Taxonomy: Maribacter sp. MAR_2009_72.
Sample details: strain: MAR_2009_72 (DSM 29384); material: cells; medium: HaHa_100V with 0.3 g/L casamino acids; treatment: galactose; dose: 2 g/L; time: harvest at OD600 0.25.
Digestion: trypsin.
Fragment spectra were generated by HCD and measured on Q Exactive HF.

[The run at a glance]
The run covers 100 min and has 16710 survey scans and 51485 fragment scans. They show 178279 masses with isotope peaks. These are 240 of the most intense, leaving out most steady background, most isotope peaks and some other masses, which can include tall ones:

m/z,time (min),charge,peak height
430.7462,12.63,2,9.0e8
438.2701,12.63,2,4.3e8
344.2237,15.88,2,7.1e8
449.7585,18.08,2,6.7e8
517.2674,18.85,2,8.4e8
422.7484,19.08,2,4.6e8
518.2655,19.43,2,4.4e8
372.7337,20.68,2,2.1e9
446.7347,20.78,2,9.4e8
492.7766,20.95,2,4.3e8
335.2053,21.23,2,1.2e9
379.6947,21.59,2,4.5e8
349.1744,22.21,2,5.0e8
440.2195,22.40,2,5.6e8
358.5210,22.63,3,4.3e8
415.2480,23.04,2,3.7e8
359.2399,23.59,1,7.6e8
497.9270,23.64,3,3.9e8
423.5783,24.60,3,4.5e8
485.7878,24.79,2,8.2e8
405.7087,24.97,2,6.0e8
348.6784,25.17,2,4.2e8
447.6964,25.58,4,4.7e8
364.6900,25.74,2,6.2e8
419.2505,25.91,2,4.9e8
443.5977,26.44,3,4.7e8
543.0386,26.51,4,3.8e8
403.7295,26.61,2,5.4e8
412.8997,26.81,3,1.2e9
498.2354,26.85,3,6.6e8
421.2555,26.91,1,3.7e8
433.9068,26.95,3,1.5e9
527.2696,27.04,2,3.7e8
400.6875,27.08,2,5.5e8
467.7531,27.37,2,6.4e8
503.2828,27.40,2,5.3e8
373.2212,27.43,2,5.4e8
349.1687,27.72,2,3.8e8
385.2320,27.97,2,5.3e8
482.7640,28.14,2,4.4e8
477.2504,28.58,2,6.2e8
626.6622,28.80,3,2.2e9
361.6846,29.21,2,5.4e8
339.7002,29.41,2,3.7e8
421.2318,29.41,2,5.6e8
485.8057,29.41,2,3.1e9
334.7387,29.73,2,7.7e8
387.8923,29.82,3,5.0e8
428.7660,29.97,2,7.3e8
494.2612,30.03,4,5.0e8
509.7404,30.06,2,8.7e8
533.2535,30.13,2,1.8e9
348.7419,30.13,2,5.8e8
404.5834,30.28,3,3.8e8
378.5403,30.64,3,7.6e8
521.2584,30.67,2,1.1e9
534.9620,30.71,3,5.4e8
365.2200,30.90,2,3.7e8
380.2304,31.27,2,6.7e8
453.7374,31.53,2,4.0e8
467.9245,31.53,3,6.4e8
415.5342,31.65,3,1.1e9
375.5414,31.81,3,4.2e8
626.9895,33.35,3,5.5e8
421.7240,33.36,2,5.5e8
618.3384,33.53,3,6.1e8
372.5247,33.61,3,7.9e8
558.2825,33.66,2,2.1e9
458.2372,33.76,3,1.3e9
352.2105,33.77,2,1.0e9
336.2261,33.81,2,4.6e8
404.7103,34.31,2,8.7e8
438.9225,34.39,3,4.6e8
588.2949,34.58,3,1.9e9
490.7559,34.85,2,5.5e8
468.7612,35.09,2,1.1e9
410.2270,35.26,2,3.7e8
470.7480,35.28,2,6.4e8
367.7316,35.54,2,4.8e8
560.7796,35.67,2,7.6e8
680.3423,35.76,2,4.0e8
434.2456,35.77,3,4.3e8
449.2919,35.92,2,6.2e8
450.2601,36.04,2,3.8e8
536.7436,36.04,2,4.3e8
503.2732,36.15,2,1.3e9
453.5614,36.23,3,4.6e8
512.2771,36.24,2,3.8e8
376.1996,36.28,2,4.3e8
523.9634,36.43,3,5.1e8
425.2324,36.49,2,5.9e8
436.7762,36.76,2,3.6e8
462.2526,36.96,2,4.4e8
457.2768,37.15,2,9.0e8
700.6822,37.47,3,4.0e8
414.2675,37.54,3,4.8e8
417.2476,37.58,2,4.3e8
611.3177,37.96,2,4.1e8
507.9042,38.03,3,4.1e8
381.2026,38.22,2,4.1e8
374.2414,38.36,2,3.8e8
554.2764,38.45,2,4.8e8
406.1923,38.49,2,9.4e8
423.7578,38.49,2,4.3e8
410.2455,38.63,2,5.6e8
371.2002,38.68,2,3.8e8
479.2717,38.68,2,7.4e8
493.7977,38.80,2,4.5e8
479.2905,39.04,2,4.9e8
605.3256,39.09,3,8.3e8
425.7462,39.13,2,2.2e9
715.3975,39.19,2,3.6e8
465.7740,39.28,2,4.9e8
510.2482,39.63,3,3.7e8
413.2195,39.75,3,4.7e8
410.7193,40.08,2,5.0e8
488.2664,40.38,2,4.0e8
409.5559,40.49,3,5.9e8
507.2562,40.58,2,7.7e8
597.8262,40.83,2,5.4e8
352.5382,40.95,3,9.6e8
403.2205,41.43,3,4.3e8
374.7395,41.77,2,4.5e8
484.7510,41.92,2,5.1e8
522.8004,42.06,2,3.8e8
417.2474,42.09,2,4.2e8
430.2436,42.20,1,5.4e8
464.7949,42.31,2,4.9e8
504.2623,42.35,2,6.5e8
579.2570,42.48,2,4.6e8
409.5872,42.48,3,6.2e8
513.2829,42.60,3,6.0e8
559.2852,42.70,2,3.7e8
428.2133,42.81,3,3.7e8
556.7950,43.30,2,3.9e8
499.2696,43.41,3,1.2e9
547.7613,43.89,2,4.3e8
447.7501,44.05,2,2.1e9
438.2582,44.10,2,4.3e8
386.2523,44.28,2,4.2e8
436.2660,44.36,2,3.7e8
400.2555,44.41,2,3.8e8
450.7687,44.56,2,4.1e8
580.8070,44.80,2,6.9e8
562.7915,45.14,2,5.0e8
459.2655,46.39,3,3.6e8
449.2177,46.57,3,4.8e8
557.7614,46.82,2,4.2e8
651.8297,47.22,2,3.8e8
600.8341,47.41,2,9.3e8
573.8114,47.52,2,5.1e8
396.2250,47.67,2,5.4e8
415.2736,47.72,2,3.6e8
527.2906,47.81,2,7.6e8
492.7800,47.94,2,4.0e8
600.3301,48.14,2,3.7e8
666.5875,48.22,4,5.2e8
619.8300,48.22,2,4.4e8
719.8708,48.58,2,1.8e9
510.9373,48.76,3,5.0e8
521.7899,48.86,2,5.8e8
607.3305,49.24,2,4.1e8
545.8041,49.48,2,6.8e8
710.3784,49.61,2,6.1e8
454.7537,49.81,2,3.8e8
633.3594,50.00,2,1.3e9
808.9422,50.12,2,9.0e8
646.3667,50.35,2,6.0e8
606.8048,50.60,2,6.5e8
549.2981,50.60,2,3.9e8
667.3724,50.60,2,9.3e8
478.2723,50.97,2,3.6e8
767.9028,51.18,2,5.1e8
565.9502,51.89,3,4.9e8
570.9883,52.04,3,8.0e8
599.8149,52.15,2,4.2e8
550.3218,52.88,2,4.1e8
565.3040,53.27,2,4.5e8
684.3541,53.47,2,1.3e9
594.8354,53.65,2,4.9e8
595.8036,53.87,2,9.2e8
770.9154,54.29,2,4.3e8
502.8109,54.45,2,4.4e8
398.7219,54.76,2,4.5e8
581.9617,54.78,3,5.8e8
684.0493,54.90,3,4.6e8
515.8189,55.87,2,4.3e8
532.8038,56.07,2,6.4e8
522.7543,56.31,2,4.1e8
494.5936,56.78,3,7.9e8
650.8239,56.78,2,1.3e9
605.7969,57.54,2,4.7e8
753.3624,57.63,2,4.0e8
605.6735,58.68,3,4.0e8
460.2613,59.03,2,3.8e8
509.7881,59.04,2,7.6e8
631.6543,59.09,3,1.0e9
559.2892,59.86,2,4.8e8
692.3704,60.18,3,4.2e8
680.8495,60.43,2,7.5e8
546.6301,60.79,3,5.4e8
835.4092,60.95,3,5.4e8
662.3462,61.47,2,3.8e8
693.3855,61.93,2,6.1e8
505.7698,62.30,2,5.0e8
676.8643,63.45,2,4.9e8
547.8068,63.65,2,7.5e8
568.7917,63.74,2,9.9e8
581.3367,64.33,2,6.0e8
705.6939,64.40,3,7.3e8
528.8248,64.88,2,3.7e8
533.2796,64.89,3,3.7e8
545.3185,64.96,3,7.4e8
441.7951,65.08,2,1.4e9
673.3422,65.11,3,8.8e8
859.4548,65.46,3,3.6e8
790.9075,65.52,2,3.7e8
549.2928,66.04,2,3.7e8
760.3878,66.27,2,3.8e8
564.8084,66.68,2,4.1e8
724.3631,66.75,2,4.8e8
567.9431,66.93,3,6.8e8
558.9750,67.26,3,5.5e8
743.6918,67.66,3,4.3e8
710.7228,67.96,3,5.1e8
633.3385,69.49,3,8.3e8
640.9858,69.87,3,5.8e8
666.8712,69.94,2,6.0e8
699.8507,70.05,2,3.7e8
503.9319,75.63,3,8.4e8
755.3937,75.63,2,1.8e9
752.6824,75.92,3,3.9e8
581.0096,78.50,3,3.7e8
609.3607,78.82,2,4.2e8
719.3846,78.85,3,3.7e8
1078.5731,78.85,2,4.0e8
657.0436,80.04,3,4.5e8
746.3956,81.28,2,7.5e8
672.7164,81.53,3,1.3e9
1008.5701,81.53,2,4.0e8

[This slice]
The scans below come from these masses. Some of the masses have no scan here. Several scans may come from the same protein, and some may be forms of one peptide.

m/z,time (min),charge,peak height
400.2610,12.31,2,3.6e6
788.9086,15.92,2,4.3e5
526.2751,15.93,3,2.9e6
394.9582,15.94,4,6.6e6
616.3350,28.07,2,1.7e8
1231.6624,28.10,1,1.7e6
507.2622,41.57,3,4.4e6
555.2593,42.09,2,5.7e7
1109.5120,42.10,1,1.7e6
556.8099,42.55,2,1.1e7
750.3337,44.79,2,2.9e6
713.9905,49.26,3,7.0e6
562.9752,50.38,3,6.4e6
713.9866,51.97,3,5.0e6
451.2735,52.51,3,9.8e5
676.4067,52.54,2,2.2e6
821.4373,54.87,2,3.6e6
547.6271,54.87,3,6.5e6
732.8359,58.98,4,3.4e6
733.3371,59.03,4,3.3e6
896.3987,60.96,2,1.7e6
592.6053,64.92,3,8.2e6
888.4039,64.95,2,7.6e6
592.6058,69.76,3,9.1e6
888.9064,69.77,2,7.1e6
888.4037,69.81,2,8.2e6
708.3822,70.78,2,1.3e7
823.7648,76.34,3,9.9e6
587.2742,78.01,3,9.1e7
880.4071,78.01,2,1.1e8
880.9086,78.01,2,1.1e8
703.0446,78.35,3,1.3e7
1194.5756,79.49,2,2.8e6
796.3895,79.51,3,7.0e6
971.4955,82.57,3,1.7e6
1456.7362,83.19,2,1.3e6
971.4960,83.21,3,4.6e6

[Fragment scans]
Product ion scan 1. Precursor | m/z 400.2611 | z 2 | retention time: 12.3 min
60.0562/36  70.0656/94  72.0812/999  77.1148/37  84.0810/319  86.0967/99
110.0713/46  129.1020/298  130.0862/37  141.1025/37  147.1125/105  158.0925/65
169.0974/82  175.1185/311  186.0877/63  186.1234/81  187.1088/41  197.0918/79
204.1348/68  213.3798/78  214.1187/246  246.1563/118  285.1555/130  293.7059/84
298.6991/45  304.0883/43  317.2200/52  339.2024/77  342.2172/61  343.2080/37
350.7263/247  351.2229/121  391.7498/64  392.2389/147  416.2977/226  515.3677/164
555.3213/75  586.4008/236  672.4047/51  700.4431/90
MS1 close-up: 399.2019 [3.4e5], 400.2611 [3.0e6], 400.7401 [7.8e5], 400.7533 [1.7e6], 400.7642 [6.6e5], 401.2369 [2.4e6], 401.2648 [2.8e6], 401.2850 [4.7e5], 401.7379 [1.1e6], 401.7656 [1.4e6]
Putative peptide: VNAVLKR (prob. 0.99)
Annotated peaks: 72.0812: imm. V, 84.0810: imm. K-NH3, 86.0967: imm. L/I, 158.0925: y1-NH3, 175.1185: y1, 186.0877: NA internal, 186.1234: a2, 197.0918: b2-NH3, 214.1187: b2, 285.1555: b3, 293.7059: y5(2+), 342.2172: y6-NH3(2+), 350.7263: y6(2+), 391.7498: parent-NH3(2+), 416.2977: y3, 515.3677: y4, 586.4008: y5, 700.4431: y6

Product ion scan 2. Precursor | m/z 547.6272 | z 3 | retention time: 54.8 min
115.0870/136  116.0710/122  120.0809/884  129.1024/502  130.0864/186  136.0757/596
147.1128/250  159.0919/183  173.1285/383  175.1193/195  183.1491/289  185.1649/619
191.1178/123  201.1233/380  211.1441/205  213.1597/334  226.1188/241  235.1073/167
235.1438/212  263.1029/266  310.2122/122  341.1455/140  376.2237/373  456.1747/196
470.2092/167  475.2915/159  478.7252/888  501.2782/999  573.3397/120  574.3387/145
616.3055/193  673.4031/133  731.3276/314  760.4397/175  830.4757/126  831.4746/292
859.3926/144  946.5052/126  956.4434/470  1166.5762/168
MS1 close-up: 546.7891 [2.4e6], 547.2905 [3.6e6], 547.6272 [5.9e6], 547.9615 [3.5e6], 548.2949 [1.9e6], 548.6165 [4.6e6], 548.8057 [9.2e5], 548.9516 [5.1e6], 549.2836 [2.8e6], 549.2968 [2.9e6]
Putative peptide: VIYVPLPQDDPTQR (prob. 0.99)
Annotated peaks: 136.0757: imm. Y, 175.1193: y1, 183.1491: PL-CO internal, 185.1649: a2, 211.1441: PL internal, 213.1597: b2, 226.1188: PQ internal, 310.2122: VPL internal, 341.1455: PQD internal, 376.2237: b3, 456.1747: PQDD internal, 470.2092: y8-NH3(2+), 475.2915: b4, 478.7252: y8(2+), 501.2782: y4, 616.3055: y5, 731.3276: y6, 859.3926: y7, 956.4434: y8, 1166.5762: y10

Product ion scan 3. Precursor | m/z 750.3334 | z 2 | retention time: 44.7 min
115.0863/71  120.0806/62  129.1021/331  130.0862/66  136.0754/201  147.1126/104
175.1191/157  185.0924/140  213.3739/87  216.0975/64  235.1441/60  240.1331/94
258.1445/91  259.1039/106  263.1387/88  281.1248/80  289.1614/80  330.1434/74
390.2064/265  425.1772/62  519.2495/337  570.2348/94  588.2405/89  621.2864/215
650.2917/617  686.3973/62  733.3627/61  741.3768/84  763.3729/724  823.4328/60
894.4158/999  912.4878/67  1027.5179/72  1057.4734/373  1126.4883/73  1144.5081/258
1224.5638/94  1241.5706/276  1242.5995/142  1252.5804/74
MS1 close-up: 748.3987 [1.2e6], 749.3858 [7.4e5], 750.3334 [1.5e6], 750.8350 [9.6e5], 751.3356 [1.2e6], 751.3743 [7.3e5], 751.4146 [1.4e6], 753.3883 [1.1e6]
Putative peptide: GSGGPSYMLMETNR (prob. 0.99)
Annotated peaks: 136.0754: imm. Y, 175.1191: y1, 185.0924: PS internal, 216.0975: TN internal, 259.1039: b4, 289.1614: y2, 390.2064: y3, 425.1772: b6-H2O, 519.2495: y4, 588.2405: b7-H2O, 621.2864: y10(2+), 650.2917: y5, 763.3729: y6, 894.4158: y7, 1057.4734: y8, 1126.4883: y9-H2O, 1144.5081: y9, 1241.5706: y10

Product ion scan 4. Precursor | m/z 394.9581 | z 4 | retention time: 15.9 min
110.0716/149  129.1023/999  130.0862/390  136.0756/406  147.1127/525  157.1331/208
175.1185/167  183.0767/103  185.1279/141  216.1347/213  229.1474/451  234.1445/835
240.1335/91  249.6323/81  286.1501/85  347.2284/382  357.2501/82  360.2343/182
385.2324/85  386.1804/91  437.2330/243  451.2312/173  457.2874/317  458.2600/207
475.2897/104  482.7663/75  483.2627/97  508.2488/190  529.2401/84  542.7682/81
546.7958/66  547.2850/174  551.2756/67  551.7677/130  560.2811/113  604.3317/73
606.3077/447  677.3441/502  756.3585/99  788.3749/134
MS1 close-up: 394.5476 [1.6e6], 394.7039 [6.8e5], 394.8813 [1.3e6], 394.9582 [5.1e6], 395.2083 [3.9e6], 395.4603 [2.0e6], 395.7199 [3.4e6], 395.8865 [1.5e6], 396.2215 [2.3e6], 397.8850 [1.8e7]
Putative peptide: MKDREQINSQISK (prob. 0.99)
Annotated peaks: 129.1023: y1-H2O, 130.0862: y1-NH3, 147.1127: y1, 216.1347: y2-H2O, 234.1445: y2, 347.2284: y3, 386.1804: b6-NH3(2+), 451.2312: b7(2+), 458.2600: y4-NH3, 475.2897: y4, 508.2488: b8(2+), 542.7682: b9-H2O(2+), 551.7677: b9(2+), 788.3749: b6

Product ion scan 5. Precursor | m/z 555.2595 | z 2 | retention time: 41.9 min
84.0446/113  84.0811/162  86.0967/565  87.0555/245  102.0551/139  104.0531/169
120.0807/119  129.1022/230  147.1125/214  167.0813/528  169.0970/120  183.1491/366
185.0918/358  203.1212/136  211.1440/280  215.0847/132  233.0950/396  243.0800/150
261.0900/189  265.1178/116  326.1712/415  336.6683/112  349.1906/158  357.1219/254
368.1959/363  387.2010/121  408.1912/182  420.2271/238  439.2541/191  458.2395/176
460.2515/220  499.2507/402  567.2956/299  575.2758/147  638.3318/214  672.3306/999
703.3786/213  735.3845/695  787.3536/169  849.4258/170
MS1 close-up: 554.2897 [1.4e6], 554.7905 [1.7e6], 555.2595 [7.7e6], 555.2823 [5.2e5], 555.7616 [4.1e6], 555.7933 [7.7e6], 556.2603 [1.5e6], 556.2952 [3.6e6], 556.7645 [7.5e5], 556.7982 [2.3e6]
Putative peptide: EMNPAFAAMK (prob. 0.99)
Annotated peaks: 84.0446: imm. E-H2O, 84.0811: imm. K-NH3, 87.0555: imm. N, 102.0551: a1, 104.0531: imm. M, 120.0807: imm. F, 129.1022: y1-H2O, 147.1125: y1, 233.0950: a2, 243.0800: b2-H2O, 261.0900: b2, 349.1906: y3, 357.1219: b3-H2O, 368.1959: y7(2+), 387.2010: PAFA internal, 420.2271: y4, 458.2395: PAFAA internal, 567.2956: y5, 638.3318: y6, 735.3845: y7, 849.4258: y8

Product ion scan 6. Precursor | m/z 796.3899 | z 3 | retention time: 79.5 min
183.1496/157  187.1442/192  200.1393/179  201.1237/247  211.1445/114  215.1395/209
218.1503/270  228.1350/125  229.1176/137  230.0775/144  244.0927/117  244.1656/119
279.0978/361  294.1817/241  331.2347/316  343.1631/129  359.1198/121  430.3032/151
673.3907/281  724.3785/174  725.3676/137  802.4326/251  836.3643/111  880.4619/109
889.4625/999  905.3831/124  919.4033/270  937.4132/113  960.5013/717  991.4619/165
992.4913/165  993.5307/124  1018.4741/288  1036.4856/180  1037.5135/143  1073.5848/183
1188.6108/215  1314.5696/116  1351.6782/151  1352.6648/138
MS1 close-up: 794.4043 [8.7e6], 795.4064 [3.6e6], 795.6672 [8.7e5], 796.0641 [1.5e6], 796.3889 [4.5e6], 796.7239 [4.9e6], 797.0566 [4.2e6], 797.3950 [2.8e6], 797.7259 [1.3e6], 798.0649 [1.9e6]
Putative peptide: ITTDFEETVYDLASENEVLAK (prob. 0.99)
Annotated peaks: 187.1442: a2, 200.1393: y2-H2O, 201.1237: y2-NH3, 215.1395: b2, 218.1503: y2, 229.1176: DL internal, 244.0927: EN internal, 279.0978: YD internal, 331.2347: y3, 343.1631: NEV internal, 430.3032: y4, 673.3907: y6, 802.4326: y7, 836.3643: b7, 889.4625: y8, 919.4033: b8-H2O, 937.4132: b8, 960.5013: y9, 1018.4741: b9-H2O, 1036.4856: b9, 1073.5848: y10, 1188.6108: y11, 1314.5696: b11, 1351.6782: y12

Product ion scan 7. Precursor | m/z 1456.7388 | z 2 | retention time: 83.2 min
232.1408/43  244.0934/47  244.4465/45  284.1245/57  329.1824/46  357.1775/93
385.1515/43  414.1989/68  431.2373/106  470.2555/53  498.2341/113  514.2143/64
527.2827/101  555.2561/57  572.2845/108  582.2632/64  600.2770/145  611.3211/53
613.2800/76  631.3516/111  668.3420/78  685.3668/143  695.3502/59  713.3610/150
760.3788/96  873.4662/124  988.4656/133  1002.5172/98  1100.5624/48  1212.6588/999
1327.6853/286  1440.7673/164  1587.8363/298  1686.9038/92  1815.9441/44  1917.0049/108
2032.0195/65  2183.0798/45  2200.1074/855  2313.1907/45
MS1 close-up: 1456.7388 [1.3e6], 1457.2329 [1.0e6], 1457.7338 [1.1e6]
Putative peptide: VGWNGAIPADNEVFLDPIELESLAQGR isolated at M+2 (prob. 0.65) or VGWN[Deamidated]GAIPADNEVFLDPIELESLAQGR isolated at M+1 (prob. 0.20)
A deamidated peptide is hard to tell from a heavier isotope of the unmodified one.
Annotated peaks (top candidate): 232.1408: y2, 244.0934: NE internal, 284.1245: PAD internal, 431.2373: y4, 631.3516: y6, 1002.5172: y9, 1212.6588: y11, 1327.6853: y12, 1440.7673: y13, 1587.8363: y14, 1686.9038: y15, 1815.9441: y16

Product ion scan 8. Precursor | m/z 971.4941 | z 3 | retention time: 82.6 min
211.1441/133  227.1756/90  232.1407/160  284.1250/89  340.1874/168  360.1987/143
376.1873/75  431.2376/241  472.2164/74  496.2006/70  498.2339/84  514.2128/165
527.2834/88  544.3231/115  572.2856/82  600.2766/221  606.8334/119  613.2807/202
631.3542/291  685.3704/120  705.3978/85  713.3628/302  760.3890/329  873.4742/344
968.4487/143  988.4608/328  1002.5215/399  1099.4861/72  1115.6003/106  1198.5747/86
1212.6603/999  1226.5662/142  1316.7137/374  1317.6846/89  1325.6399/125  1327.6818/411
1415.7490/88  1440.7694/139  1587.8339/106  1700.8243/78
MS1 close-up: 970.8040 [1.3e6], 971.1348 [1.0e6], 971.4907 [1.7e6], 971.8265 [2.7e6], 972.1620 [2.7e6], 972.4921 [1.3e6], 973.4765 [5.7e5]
Putative peptide: VGWN[Deamidated]GAIPADNEVFLDPIELESLAQGR isolated at M+1 (prob. 0.50) or VGWNGAIPADNEVFLDPIELESLAQGR isolated at M+2 (prob. 0.30) or VGWNGAIPADN[Deamidated]EVFLDPIELESLAQGR isolated at M+1 (prob. 0.05)
A deamidated peptide is hard to tell from a heavier isotope of the unmodified one.
Annotated peaks (top candidate): 211.1441: IP internal, 232.1407: y2, 284.1250: PAD internal, 340.1874: PIE internal, 360.1987: y3, 376.1873: EVF internal, 431.2376: y4, 544.3231: y5, 606.8334: y11(2+), 631.3542: y6, 760.3890: y7, 873.4742: y8, 1002.5215: y9, 1115.6003: y10, 1212.6603: y11, 1327.6818: y12, 1440.7694: y13, 1587.8339: y14

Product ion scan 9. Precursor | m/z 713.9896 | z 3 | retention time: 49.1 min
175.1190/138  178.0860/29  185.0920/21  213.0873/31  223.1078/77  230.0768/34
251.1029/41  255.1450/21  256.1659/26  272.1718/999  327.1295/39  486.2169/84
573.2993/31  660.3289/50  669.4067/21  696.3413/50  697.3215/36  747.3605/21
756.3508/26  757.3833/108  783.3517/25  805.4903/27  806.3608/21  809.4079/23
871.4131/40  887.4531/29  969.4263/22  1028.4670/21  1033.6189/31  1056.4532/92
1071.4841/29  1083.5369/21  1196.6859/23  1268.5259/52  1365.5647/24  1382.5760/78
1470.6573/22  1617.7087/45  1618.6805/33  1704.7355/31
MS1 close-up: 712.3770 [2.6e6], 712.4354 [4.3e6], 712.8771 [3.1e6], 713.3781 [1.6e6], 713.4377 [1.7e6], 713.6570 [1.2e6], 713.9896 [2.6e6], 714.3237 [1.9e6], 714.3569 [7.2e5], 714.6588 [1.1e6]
Putative peptide: YSFDNRWSPDNPSSVDPR isolated at M+1 (prob. 0.99)
Annotated peaks: 175.1190: y1, 185.0920: SP internal, 213.0873: PD internal, 223.1078: a2, 230.0768: DN internal, 251.1029: b2, 255.1450: y2-NH3, 272.1718: y2, 327.1295: PDN internal, 486.2169: PSSVD internal, 573.2993: y5, 660.3289: y6, 757.3833: y7, 969.4263: b7, 1056.4532: b8, 1268.5259: b10, 1382.5760: b11

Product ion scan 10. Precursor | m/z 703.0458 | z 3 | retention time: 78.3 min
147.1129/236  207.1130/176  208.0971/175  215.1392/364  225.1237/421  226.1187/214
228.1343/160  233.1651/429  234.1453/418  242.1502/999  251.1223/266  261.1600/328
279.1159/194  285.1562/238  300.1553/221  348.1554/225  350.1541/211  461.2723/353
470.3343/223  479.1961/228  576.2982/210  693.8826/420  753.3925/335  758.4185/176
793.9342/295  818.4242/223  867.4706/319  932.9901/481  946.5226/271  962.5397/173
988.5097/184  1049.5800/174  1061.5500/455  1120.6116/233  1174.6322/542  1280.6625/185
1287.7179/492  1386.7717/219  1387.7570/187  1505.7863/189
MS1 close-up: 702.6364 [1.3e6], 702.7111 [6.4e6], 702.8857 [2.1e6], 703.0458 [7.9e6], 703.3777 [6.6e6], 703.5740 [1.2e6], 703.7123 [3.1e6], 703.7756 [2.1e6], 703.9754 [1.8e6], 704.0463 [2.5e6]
Putative peptide: IQMFAEVLLDKEIDNLSK isolated at M+1 (prob. 0.99)
Annotated peaks: 147.1129: y1, 225.1237: b2-NH3, 228.1343: NL internal, 234.1453: y2, 242.1502: b2, 251.1223: MF-CO internal, 279.1159: MF internal, 300.1553: AEV internal, 348.1554: FAE internal, 350.1541: MFA internal, 461.2723: y4, 479.1961: MFAE internal, 576.2982: y5, 758.4185: y13(2+), 793.9342: y14(2+), 818.4242: y7, 867.4706: y15(2+), 932.9901: y16(2+), 946.5226: y8, 988.5097: y17-NH3(2+), 1061.5500: y9, 1174.6322: y10, 1287.7179: y11

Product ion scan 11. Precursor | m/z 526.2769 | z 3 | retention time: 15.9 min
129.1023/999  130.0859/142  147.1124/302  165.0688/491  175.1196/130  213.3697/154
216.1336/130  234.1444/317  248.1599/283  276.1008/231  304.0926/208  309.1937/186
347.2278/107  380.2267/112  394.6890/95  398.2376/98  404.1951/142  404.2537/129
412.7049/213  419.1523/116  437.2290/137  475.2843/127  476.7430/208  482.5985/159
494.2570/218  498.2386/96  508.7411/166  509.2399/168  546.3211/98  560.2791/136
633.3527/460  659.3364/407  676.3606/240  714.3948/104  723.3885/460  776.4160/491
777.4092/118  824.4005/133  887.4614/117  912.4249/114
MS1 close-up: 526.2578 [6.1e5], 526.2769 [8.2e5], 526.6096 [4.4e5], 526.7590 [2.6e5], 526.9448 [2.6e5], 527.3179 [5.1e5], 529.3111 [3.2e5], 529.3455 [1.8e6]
The same neutral mass as scan 4, in a different charge state and at about the same time. Recurring here: scan 4's y1, y2, y3 and y4.
Putative peptide: MKDREQINSQISK (prob. 0.99)
Annotated peaks: 129.1023: y1-H2O, 130.0859: y1-NH3, 147.1124: y1, 216.1336: y2-H2O, 234.1444: y2, 347.2278: y3, 394.6890: b6(2+), 475.2843: y4, 659.3364: y11(2+), 676.3606: y6, 723.3885: y12(2+)

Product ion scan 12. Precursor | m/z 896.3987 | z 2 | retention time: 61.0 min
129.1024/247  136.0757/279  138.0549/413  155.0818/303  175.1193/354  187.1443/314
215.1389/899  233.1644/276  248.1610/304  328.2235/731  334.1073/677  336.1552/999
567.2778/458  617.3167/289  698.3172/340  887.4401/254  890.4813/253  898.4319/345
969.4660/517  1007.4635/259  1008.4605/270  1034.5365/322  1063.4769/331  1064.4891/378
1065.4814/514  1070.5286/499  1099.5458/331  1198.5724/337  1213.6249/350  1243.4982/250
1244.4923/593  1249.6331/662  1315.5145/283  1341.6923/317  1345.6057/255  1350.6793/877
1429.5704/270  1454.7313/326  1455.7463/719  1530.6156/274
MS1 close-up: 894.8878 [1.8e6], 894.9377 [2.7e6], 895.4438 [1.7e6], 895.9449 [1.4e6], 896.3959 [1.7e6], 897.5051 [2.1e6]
Putative peptide: AM[Oxidation]DLM[Oxidation]QTASLMGFDTK (prob. 0.99)
Annotated peaks: 129.1024: y1-H2O, 155.0818: b2-CH4SO, 248.1610: y2, 334.1073: b3, 567.2778: y5, 698.3172: y6, 898.4319: y8, 969.4660: y9, 1070.5286: y10, 1198.5724: y11, 1345.6057: y12

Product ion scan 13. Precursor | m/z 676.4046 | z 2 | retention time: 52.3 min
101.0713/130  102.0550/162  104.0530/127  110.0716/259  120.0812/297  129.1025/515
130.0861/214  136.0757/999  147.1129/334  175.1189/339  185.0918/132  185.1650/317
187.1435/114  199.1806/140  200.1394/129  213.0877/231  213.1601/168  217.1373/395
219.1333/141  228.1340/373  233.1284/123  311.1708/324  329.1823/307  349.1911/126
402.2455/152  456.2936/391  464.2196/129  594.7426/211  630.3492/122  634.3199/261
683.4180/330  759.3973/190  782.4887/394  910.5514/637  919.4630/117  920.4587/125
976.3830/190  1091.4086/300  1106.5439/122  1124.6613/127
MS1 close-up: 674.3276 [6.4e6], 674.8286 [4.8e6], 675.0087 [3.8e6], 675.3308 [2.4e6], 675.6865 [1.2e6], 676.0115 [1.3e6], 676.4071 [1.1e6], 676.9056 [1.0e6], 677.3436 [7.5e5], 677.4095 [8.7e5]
Putative peptide: INTIQVQVPALR (prob. 0.99)
Annotated peaks: 101.0713: imm. Q, 175.1189: y1, 200.1394: a2, 228.1340: b2, 311.1708: b3-H2O, 329.1823: b3, 456.2936: y4, 683.4180: y6, 782.4887: y7, 910.5514: y8

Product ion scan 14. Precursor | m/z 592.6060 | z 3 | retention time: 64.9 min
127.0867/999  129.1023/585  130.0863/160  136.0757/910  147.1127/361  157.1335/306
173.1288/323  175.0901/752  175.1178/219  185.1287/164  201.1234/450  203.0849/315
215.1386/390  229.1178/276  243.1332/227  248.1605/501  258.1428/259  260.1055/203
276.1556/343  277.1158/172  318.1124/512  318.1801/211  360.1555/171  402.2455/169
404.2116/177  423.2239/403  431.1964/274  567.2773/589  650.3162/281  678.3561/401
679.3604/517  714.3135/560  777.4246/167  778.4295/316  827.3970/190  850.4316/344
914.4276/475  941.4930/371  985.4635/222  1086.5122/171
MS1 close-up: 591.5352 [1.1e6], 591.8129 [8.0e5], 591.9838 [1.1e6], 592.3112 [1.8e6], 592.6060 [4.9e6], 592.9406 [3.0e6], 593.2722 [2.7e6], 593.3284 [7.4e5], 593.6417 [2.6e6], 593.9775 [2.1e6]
Relative to scan 12, this peptide measures about 15.99 Da lighter. Shared peaks include scan 12's y2 and y5. Moved by the same mass: that scan's b3 to 318.1124.
Putative peptide: AMDLMQTASLM[Oxidation]GFDTK (prob. 0.99)
Annotated peaks: 129.1023: y1-H2O, 130.0863: y1-NH3, 147.1127: y1, 175.0901: a2, 203.0849: b2, 248.1605: y2, 318.1124: b3, 431.1964: b4, 567.2773: y5, 650.3162: y6-CH4SO, 714.3135: y6, 827.3970: y7, 850.4316: y8-CH4SO, 914.4276: y8, 985.4635: y9, 1086.5122: y10

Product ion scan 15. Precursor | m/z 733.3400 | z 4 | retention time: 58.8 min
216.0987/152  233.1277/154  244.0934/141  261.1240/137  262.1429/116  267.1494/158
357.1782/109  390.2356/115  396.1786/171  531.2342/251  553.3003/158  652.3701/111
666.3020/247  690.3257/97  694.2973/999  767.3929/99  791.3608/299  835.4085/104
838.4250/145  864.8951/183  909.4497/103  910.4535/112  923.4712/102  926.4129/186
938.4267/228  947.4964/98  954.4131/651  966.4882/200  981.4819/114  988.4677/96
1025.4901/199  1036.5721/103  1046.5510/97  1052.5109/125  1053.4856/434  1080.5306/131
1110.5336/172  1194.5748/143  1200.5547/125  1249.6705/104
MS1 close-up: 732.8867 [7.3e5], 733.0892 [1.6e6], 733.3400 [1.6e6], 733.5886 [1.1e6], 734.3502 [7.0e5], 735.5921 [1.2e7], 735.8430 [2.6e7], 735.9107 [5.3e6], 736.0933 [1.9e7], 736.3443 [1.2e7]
Putative peptide: RGEMGYPYVFFSDNANNGAADVYKDK isolated at M+2 (prob. 0.99)
Annotated peaks: 233.1277: YP-CO internal, 261.1240: YP internal, 262.1429: y2, 357.1782: AADV internal, 390.2356: y3, 396.1786: b7(2+), 531.2342: b5, 553.3003: y4, 652.3701: y5, 666.3020: a6, 690.3257: y13(2+), 694.2973: b6, 767.3929: y6, 791.3608: b7, 838.4250: y7, 864.8951: y16(2+), 926.4129: a8, 938.4267: y17(2+), 954.4131: b8, 966.4882: y9, 1025.4901: a9, 1053.4856: b9, 1080.5306: y10, 1194.5748: y11, 1200.5547: b10

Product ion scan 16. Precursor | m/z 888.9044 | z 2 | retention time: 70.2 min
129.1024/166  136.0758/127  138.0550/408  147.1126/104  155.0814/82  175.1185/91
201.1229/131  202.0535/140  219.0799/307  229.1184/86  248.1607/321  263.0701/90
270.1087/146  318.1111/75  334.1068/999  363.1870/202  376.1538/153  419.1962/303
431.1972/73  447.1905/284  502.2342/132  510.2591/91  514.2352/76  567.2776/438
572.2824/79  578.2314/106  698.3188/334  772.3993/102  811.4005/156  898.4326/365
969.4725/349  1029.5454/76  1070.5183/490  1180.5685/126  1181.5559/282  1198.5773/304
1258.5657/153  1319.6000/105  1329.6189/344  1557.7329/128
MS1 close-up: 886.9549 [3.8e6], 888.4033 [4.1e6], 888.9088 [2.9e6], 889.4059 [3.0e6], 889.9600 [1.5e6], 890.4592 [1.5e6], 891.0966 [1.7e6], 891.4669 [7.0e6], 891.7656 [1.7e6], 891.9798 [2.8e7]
Putative peptide: AM[Oxidation]DLMQTASLMGFDTK isolated at M+1 (prob. 0.99)
Annotated peaks: 129.1024: y1-H2O, 147.1126: y1, 155.0814: b2-CH4SO, 201.1229: SL internal, 219.0799: b2, 229.1184: DL internal, 248.1607: y2, 263.0701: M[Oxidation]D internal, 270.1087: b3-CH4SO, 334.1068: b3, 363.1870: y3, 376.1538: M[Oxidation]DL internal, 419.1962: a4, 447.1905: b4, 510.2591: y4, 514.2352: b5-CH4SO, 567.2776: y5, 578.2314: b5, 698.3188: y6, 811.4005: y7, 898.4326: y8, 969.4725: y9, 1070.5183: y10, 1180.5685: y11-H2O, 1181.5559: y11-NH3, 1198.5773: y11, 1329.6189: y12, 1557.7329: y14

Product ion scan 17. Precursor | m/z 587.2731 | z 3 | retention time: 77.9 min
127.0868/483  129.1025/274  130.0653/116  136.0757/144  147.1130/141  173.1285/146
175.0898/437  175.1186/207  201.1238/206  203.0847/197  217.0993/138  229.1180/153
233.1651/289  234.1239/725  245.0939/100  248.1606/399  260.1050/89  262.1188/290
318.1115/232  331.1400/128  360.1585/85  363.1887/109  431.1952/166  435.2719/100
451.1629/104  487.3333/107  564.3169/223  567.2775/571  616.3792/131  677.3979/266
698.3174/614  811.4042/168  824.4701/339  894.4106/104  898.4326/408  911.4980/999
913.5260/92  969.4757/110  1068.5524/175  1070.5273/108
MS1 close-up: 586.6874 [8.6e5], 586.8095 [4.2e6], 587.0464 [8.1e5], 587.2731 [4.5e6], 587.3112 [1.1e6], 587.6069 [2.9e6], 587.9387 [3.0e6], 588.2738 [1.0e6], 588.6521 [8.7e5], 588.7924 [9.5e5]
Compared with scan 14, the neutral mass is about 16.00 Da lighter. The peaks in common include scan 14's b2, b3, b4, y1, y2 and y5. Moved by the same mass: that scan's y6 to 698.3174, y7 to 811.4042, y8 to 898.4326, y9 to 969.4757, y10 to 1070.5273.
Putative peptide: AMDLMQTASLMGFDTK (prob. 0.99)
Annotated peaks: 129.1025: y1-H2O, 147.1130: y1, 175.0898: a2, 203.0847: b2, 248.1606: y2, 318.1115: b3, 360.1585: MDL internal, 363.1887: y3, 431.1952: b4, 451.1629: MGFD internal, 567.2775: y5, 698.3174: y6, 811.4042: y7, 898.4326: y8, 969.4757: y9, 1070.5273: y10
Likely co-fragmented peptide: NFSFLEFIR/2 at m/z 586.81, with 175.1186: y1, 262.1188: b2, 435.2719: y3, 564.3169: y4, 677.3979: y5, 824.4701: y6, 911.4980: y7

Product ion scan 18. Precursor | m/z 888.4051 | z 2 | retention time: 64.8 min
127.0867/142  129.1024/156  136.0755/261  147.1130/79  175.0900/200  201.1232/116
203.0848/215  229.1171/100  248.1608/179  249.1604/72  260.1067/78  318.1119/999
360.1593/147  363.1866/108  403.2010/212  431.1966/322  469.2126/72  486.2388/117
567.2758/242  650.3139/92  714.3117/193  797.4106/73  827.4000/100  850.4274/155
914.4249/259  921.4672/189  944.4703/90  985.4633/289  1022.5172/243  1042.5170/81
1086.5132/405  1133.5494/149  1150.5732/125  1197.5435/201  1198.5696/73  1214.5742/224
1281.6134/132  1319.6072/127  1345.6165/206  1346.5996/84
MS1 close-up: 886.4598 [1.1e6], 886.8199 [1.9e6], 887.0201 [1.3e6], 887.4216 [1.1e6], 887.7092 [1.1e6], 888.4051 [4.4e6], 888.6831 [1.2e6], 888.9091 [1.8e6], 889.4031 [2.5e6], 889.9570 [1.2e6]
The same neutral mass as scan 14, at another charge and at about the same time. Shared peaks include scan 14's y1, y2, y5, y6, y7, y8, y9 and y10.
Putative peptide: AMDLMQTASLM[Oxidation]GFDTK (prob. 0.99)
Annotated peaks: 129.1024: y1-H2O, 147.1130: y1, 175.0900: a2, 201.1232: SL internal, 203.0848: b2, 229.1171: DL internal, 248.1608: y2, 260.1067: MQ internal, 318.1119: b3, 360.1593: MDL internal, 363.1866: y3, 403.2010: a4, 431.1966: b4, 567.2758: y5, 650.3139: y6-CH4SO, 714.3117: y6, 827.4000: y7, 850.4274: y8-CH4SO, 914.4249: y8, 921.4672: y9-CH4SO, 985.4633: y9, 1022.5172: y10-CH4SO, 1086.5132: y10, 1150.5732: y11-CH4SO, 1197.5435: y11-NH3, 1214.5742: y11, 1281.6134: y12-CH4SO, 1345.6165: y12

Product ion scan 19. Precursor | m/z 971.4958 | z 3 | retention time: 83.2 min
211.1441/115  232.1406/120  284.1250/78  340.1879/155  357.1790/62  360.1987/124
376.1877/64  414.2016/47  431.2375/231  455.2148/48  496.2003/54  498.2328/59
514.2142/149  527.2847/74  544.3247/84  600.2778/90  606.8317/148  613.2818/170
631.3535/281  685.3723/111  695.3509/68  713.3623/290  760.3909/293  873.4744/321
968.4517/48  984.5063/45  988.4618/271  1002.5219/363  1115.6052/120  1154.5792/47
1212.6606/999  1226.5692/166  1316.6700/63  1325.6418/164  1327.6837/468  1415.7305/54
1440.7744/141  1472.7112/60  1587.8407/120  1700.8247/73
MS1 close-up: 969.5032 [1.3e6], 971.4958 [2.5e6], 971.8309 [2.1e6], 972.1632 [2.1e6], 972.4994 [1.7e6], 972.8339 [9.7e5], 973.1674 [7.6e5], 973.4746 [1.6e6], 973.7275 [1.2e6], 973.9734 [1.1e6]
Putative peptide: VGWNGAIPADNEVFLDPIELESLAQGR isolated at M+2 (prob. 0.55) or VGWN[Deamidated]GAIPADNEVFLDPIELESLAQGR isolated at M+1 (prob. 0.35)
A deamidated peptide is hard to tell from a heavier isotope of the unmodified one.
Annotated peaks (top candidate): 211.1441: IP internal, 232.1406: y2, 284.1250: PAD internal, 340.1879: PIE internal, 360.1987: y3, 376.1877: EVF internal, 431.2375: y4, 455.2148: DPIE internal, 544.3247: y5, 606.8317: y11(2+), 631.3535: y6, 760.3909: y7, 873.4744: y8, 984.5063: y9-H2O, 1002.5219: y9, 1115.6052: y10, 1212.6606: y11, 1327.6837: y12, 1440.7744: y13, 1587.8407: y14

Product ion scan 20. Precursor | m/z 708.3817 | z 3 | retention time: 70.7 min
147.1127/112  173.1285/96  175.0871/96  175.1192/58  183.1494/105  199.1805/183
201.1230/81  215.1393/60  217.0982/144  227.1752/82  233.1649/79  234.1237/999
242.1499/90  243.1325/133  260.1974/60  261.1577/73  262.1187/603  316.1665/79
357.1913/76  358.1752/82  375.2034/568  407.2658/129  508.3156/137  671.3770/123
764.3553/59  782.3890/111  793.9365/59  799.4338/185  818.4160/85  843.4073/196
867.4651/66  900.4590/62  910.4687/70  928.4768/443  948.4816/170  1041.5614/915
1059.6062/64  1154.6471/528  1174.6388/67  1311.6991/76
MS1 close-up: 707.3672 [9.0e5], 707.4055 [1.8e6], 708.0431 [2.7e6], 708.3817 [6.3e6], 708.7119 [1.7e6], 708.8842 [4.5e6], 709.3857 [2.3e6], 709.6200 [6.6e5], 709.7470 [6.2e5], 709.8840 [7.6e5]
Putative peptide: IQM[Oxidation]FAEVLLDKEIDNLSK isolated at M+1 (prob. 0.55)
Annotated peaks: 147.1127: y1, 242.1499: b2, 671.3770: y6-H2O, 793.9365: y14(2+), 818.4160: y7, 867.4651: y15(2+), 948.4816: b8, 1174.6388: y10

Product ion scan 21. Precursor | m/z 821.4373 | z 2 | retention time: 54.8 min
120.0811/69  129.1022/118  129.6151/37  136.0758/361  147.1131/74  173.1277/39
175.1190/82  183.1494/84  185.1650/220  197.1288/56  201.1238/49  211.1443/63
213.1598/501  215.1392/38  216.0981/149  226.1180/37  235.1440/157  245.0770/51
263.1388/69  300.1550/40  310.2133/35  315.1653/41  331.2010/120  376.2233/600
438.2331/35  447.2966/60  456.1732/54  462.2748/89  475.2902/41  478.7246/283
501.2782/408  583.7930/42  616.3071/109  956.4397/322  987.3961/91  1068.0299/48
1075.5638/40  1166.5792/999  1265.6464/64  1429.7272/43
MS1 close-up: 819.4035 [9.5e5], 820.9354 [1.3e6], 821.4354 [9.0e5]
Putative peptide: VIYVPLPQDDPTQR isolated at M+1 (prob. 0.99)
Annotated peaks: 136.0758: imm. Y, 175.1190: y1, 183.1494: PL-CO internal, 185.1650: a2, 197.1288: VP internal, 211.1443: PL internal, 213.1598: b2, 226.1180: PQ internal, 235.1440: YV-CO internal, 263.1388: YV internal, 310.2133: VPL internal, 376.2233: b3, 447.2966: a4, 456.1732: PQDD internal, 475.2902: b4, 478.7246: y8(2+), 501.2782: y4, 583.7930: y10(2+), 616.3071: y5, 956.4397: y8, 1166.5792: y10, 1265.6464: y11

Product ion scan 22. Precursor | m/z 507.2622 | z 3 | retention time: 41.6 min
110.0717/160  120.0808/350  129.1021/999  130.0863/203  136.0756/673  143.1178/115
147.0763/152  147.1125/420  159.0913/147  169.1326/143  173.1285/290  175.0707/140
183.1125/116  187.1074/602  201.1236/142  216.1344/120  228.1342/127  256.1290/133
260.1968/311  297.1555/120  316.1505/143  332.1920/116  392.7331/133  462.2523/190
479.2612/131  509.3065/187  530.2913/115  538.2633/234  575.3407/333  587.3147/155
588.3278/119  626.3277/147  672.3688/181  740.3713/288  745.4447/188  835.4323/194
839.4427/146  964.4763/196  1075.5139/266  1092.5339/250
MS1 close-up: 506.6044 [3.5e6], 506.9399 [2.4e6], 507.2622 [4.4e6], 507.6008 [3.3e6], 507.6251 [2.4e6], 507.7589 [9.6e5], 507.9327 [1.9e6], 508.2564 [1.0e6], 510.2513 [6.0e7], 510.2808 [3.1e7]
Putative peptide: LNSIQEYYFSKK (prob. 0.99)
Annotated peaks: 120.0808: imm. F, 129.1021: y1-H2O, 130.0863: y1-NH3, 136.0756: imm. Y, 147.1125: y1, 228.1342: b2, 297.1555: b3-H2O, 509.3065: y4, 672.3688: y5, 835.4323: y6, 964.4763: y7, 1075.5139: y8-NH3, 1092.5339: y8

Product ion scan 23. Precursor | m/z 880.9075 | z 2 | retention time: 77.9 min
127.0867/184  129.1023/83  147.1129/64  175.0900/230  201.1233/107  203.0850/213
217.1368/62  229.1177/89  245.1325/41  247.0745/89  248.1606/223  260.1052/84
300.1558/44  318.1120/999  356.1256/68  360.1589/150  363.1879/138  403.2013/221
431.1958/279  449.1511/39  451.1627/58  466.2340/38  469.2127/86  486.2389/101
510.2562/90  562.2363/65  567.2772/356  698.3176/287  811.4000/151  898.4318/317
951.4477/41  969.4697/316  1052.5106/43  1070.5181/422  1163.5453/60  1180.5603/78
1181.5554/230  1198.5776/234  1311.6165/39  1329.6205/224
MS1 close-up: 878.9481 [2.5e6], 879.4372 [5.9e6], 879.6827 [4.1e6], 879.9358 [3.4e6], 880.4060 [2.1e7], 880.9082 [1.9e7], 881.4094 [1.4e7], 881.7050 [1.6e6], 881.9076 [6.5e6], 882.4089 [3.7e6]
Putative peptide: AMDLMQTASLMGFDTK isolated at M+1 (prob. 0.99)
Annotated peaks: 129.1023: y1-H2O, 147.1129: y1, 175.0900: a2, 201.1233: SL internal, 203.0850: b2, 217.1368: LM-CO internal, 229.1177: DL internal, 245.1325: LM internal, 247.0745: MD internal, 248.1606: y2, 260.1052: MQ internal, 318.1120: b3, 360.1589: MDL internal, 363.1879: y3, 403.2013: a4, 431.1958: b4, 451.1627: MGFD internal, 510.2562: y4, 562.2363: b5, 567.2772: y5, 698.3176: y6, 811.4000: y7, 898.4318: y8, 969.4697: y9, 1052.5106: y10-H2O, 1070.5181: y10, 1180.5603: y11-H2O, 1181.5554: y11-NH3, 1198.5776: y11, 1311.6165: y12-H2O, 1329.6205: y12

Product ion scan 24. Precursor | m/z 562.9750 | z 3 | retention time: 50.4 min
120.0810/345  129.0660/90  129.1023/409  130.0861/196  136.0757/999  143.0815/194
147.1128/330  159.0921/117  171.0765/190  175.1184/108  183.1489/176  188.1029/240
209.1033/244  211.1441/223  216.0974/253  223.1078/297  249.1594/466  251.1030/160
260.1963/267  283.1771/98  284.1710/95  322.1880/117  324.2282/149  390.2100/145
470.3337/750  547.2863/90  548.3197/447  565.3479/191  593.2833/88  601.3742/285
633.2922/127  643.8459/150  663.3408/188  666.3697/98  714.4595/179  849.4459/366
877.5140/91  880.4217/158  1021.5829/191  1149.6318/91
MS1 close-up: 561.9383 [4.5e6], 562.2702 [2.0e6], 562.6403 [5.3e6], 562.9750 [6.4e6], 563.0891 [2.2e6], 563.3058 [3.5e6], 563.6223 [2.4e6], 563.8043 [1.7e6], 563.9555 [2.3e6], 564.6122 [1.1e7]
Putative peptide: NTLAHQGSYLMPLLK isolated at M+1 (prob. 0.99)
Annotated peaks: 129.1023: y1-H2O, 130.0861: y1-NH3, 136.0757: imm. Y, 147.1128: y1, 183.1489: PL-CO internal, 188.1029: a2, 209.1033: AH internal, 211.1441: PL internal, 216.0974: b2, 223.1078: SY-CO internal, 251.1030: SY internal, 260.1963: y2, 322.1880: LAH internal, 324.2282: PLL internal, 470.3337: y4, 601.3742: y5, 643.8459: y11(2+), 714.4595: y6, 877.5140: y7, 1021.5829: y9, 1149.6318: y10

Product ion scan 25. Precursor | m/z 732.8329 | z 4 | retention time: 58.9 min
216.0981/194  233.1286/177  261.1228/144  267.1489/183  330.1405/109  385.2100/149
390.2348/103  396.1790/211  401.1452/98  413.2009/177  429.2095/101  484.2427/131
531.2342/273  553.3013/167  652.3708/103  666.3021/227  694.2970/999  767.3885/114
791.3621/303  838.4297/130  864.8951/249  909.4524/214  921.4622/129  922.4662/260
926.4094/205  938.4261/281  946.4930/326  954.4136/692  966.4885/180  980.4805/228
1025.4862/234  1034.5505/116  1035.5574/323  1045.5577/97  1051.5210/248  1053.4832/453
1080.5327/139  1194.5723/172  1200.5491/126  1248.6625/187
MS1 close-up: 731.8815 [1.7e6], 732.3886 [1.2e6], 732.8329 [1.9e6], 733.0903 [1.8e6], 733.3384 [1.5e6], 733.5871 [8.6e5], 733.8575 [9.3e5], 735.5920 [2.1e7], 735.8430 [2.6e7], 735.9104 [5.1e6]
Putative peptide: RGEMGYPYVFFSDNANNGAADVYKDK (prob. 0.90)
Annotated peaks: 233.1286: YP-CO internal, 261.1228: YP internal, 390.2348: y3, 396.1790: b7(2+), 531.2342: b5, 553.3013: y4, 652.3708: y5, 666.3021: a6, 694.2970: b6, 767.3885: y6, 838.4297: y7, 864.8951: y16(2+), 938.4261: y17(2+), 954.4136: b8, 966.4885: y9, 1025.4862: a9, 1053.4832: b9, 1080.5327: y10, 1194.5723: y11, 1200.5491: b10

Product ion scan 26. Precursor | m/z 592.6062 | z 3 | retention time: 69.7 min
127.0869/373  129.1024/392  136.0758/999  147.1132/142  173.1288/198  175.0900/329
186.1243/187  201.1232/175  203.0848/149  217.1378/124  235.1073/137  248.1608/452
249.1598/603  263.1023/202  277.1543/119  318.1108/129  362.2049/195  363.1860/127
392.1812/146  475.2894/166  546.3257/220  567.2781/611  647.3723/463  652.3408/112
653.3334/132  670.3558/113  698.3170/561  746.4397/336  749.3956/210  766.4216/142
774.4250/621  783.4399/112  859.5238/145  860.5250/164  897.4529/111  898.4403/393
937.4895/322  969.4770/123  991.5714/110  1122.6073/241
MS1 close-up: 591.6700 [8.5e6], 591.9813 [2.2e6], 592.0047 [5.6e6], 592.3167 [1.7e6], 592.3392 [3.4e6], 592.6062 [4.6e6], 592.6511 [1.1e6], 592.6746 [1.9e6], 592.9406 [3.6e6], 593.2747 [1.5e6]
The same precursor as scan 14, but 5 min later. A modification may sit on another residue here, which would move the fragments between the two sites. Shared peaks include that scan's b2, b3, y1, y2 and y5.
Putative peptide: AMDLM[Oxidation]QTASLMGFDTK (prob. 0.99)
Annotated peaks: 129.1024: y1-H2O, 147.1132: y1, 175.0900: a2, 203.0848: b2, 248.1608: y2, 318.1108: b3, 363.1860: y3, 567.2781: y5, 698.3170: y6, 898.4403: y8, 969.4770: y9
Likely co-fragmented peptide: QLLNNSLMLVTALNTK/3 at m/z 591.67, with 362.2049: y3, 475.2894: y4, 546.3257: y5, 647.3723: y6, 670.3558: b6, 746.4397: y7, 783.4399: b7, 859.5238: y8

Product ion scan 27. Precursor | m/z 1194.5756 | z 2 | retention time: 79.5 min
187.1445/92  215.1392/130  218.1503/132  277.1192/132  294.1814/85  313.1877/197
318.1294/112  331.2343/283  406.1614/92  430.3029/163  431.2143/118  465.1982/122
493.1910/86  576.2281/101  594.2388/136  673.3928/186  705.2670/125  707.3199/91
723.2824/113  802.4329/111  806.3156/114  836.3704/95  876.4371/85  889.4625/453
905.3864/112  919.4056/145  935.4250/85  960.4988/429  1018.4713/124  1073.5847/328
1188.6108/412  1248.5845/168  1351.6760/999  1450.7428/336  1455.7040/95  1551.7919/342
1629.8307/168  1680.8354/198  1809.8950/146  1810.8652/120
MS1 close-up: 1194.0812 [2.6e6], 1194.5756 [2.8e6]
Putative peptide: ITTDFEETVYDLASENEVLAK isolated at M+1 (prob. 0.99)
Annotated peaks: 187.1445: a2, 215.1392: b2, 218.1503: y2, 277.1192: FE internal, 318.1294: TTD internal, 331.2343: y3, 406.1614: FEE internal, 430.3029: y4, 431.2143: b4, 465.1982: TTDF internal, 493.1910: TDFE internal, 673.3928: y6, 707.3199: b6, 802.4329: y7, 836.3704: b7, 889.4625: y8, 919.4056: b8-H2O, 960.4988: y9, 1018.4713: b9-H2O, 1073.5847: y10, 1188.6108: y11, 1351.6760: y12, 1450.7428: y13, 1551.7919: y14, 1680.8354: y15

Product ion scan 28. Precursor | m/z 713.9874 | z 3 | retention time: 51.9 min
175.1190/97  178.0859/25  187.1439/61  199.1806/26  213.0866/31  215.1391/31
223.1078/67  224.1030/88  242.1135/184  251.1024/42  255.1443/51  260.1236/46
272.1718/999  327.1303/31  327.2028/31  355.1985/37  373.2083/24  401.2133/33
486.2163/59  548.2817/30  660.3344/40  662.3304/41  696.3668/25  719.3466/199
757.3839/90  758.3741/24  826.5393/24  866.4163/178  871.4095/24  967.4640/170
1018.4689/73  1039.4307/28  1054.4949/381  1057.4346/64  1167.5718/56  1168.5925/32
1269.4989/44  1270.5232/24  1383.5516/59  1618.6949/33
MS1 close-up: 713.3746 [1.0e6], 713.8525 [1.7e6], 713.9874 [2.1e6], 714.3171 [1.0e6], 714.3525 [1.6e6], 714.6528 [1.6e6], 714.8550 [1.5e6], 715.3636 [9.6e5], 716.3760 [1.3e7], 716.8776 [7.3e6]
Putative peptide: YSFDN[Deamidated]RWSPDNPSSVDPR (prob. 0.75)
Annotated peaks: 175.1190: y1, 213.0866: PD internal, 223.1078: a2, 251.1024: b2, 255.1443: y2-NH3, 272.1718: y2, 327.1303: PDN internal, 486.2163: PSSVD internal, 660.3344: y6, 757.3839: y7, 1039.4307: b8-H2O, 1057.4346: b8, 1383.5516: b11

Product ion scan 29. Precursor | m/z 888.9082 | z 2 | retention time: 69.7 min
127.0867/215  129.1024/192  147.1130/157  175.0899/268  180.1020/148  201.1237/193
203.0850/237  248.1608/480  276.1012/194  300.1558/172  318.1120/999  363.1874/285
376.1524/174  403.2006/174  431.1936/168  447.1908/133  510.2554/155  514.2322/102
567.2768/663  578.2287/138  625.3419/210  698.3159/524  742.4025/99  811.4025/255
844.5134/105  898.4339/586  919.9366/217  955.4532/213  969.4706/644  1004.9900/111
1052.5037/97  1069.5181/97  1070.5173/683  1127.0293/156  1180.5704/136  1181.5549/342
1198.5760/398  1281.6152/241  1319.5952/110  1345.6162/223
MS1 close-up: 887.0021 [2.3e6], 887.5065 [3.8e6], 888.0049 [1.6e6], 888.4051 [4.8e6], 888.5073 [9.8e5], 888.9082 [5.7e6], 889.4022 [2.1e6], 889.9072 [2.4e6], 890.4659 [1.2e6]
Putative peptide: AMDLM[Oxidation]QTASLMGFDTK isolated at M+1 (prob. 0.99)
Annotated peaks: 129.1024: y1-H2O, 147.1130: y1, 175.0899: a2, 201.1237: SL internal, 203.0850: b2, 248.1608: y2, 276.1012: M[Oxidation]Q internal, 318.1120: b3, 363.1874: y3, 376.1524: DLM[Oxidation] internal, 403.2006: a4, 431.1936: b4, 510.2554: y4, 514.2322: b5-CH4SO, 567.2768: y5, 578.2287: b5, 698.3159: y6, 811.4025: y7, 898.4339: y8, 969.4706: y9, 1052.5037: y10-H2O, 1070.5173: y10, 1180.5704: y11-H2O, 1181.5549: y11-NH3, 1198.5760: y11, 1281.6152: y12-CH4SO, 1345.6162: y12

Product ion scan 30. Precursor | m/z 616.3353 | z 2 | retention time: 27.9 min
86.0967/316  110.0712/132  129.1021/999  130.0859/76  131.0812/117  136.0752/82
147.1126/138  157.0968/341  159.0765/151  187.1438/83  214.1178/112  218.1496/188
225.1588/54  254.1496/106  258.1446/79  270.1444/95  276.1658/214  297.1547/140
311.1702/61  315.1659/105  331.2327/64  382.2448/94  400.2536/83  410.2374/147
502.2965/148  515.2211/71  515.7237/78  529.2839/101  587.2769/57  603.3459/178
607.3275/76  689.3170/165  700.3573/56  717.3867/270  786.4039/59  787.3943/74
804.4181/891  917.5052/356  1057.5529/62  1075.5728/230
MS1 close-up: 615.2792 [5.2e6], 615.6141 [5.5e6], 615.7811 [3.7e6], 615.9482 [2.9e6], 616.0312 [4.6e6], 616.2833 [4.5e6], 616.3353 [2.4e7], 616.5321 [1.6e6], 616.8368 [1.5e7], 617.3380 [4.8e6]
Putative peptide: GVGTLSNTGNIAK (prob. 0.99)
Annotated peaks: 86.0967: imm. L/I, 129.1021: a2, 130.0859: y1-NH3, 131.0812: GT-CO internal, 147.1126: y1, 157.0968: b2, 159.0765: GT internal, 214.1178: b3, 218.1496: y2, 258.1446: VGT internal, 297.1547: b4-H2O, 315.1659: b4, 331.2327: y3, 410.2374: b5-H2O, 502.2965: y5, 529.2839: y11-H2O(2+), 603.3459: y6, 607.3275: parent-H2O(2+), 700.3573: y7-NH3, 717.3867: y7, 786.4039: y8-H2O, 787.3943: b9, 804.4181: y8, 917.5052: y9, 1057.5529: y11-H2O, 1075.5728: y11

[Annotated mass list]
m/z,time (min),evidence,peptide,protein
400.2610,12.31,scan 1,VNAVLKR,-
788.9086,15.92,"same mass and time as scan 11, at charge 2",MKDREQINSQISK,-
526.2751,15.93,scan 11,MKDREQINSQISK,-
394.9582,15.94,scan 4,MKDREQINSQISK,-
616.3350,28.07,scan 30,GVGTLSNTGNIAK,-
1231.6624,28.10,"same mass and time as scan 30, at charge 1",GVGTLSNTGNIAK,-
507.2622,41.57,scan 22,LNSIQEYYFSKK,-
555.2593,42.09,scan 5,EMNPAFAAMK,-
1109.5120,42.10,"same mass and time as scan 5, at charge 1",EMNPAFAAMK,-
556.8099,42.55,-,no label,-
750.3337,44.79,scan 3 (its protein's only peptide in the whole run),GSGGPSYMLMETNR,Vacuolar membrane protease (A0A1H4LXD3) (rests on one peptide)
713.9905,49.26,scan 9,YSFDNRWSPDNPSSVDPR isolated at M+1,-
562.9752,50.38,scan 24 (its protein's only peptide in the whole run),NTLAHQGSYLMPLLK isolated at M+1,Vacuolar membrane protease (A0A1H4LXD3) (rests on one peptide)
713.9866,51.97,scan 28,YSFDN[Deamidated]RWSPDNPSSVDPR (uncertain),-
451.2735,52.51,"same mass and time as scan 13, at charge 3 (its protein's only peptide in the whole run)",INTIQVQVPALR,"DNA-binding transcriptional response regulator, NtrC family, contains REC, AAA-type ATPase, and a Fis-type DNA-binding domains (A0A1H4K592) (rests on one peptide)"
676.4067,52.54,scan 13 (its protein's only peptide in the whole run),INTIQVQVPALR,"DNA-binding transcriptional response regulator, NtrC family, contains REC, AAA-type ATPase, and a Fis-type DNA-binding domains (A0A1H4K592) (rests on one peptide)"
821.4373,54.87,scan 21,VIYVPLPQDDPTQR isolated at M+1,-
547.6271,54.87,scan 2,VIYVPLPQDDPTQR,-
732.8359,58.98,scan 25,RGEMGYPYVFFSDNANNGAADVYKDK,-
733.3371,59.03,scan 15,RGEMGYPYVFFSDNANNGAADVYKDK isolated at M+2,-
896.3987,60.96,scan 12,AM[Oxidation]DLM[Oxidation]QTASLMGFDTK,-
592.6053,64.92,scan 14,AMDLMQTASLM[Oxidation]GFDTK,-
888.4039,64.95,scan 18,AMDLMQTASLM[Oxidation]GFDTK,-
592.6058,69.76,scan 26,AMDLM[Oxidation]QTASLMGFDTK,-
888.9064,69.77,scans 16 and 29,AM[Oxidation]DLMQTASLMGFDTK isolated at M+1,-
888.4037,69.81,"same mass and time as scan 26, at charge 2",AMDLM[Oxidation]QTASLMGFDTK,-
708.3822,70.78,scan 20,IQM[Oxidation]FAEVLLDKEIDNLSK isolated at M+1 (uncertain),-
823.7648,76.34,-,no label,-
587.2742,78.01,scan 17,AMDLMQTASLMGFDTK,-
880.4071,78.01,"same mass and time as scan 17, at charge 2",AMDLMQTASLMGFDTK,-
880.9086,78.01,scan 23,AMDLMQTASLMGFDTK isolated at M+1,-
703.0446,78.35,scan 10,IQMFAEVLLDKEIDNLSK isolated at M+1,-
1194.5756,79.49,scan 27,ITTDFEETVYDLASENEVLAK isolated at M+1,-
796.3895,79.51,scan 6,ITTDFEETVYDLASENEVLAK,-
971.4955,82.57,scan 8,VGWN[Deamidated]GAIPADNEVFLDPIELESLAQGR isolated at M+1 (uncertain),-
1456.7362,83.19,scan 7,VGWNGAIPADNEVFLDPIELESLAQGR isolated at M+2 (uncertain),-
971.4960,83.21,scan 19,VGWNGAIPADNEVFLDPIELESLAQGR isolated at M+2 (uncertain),-

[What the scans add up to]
- Scans 3 and 24: 2 peptides of Vacuolar membrane protease (SAMN05192540_1453, A0A1H4LXD3, Maribacter dokdonensis). These scans cover residues 196-209 and 281-295 of its 761 residues.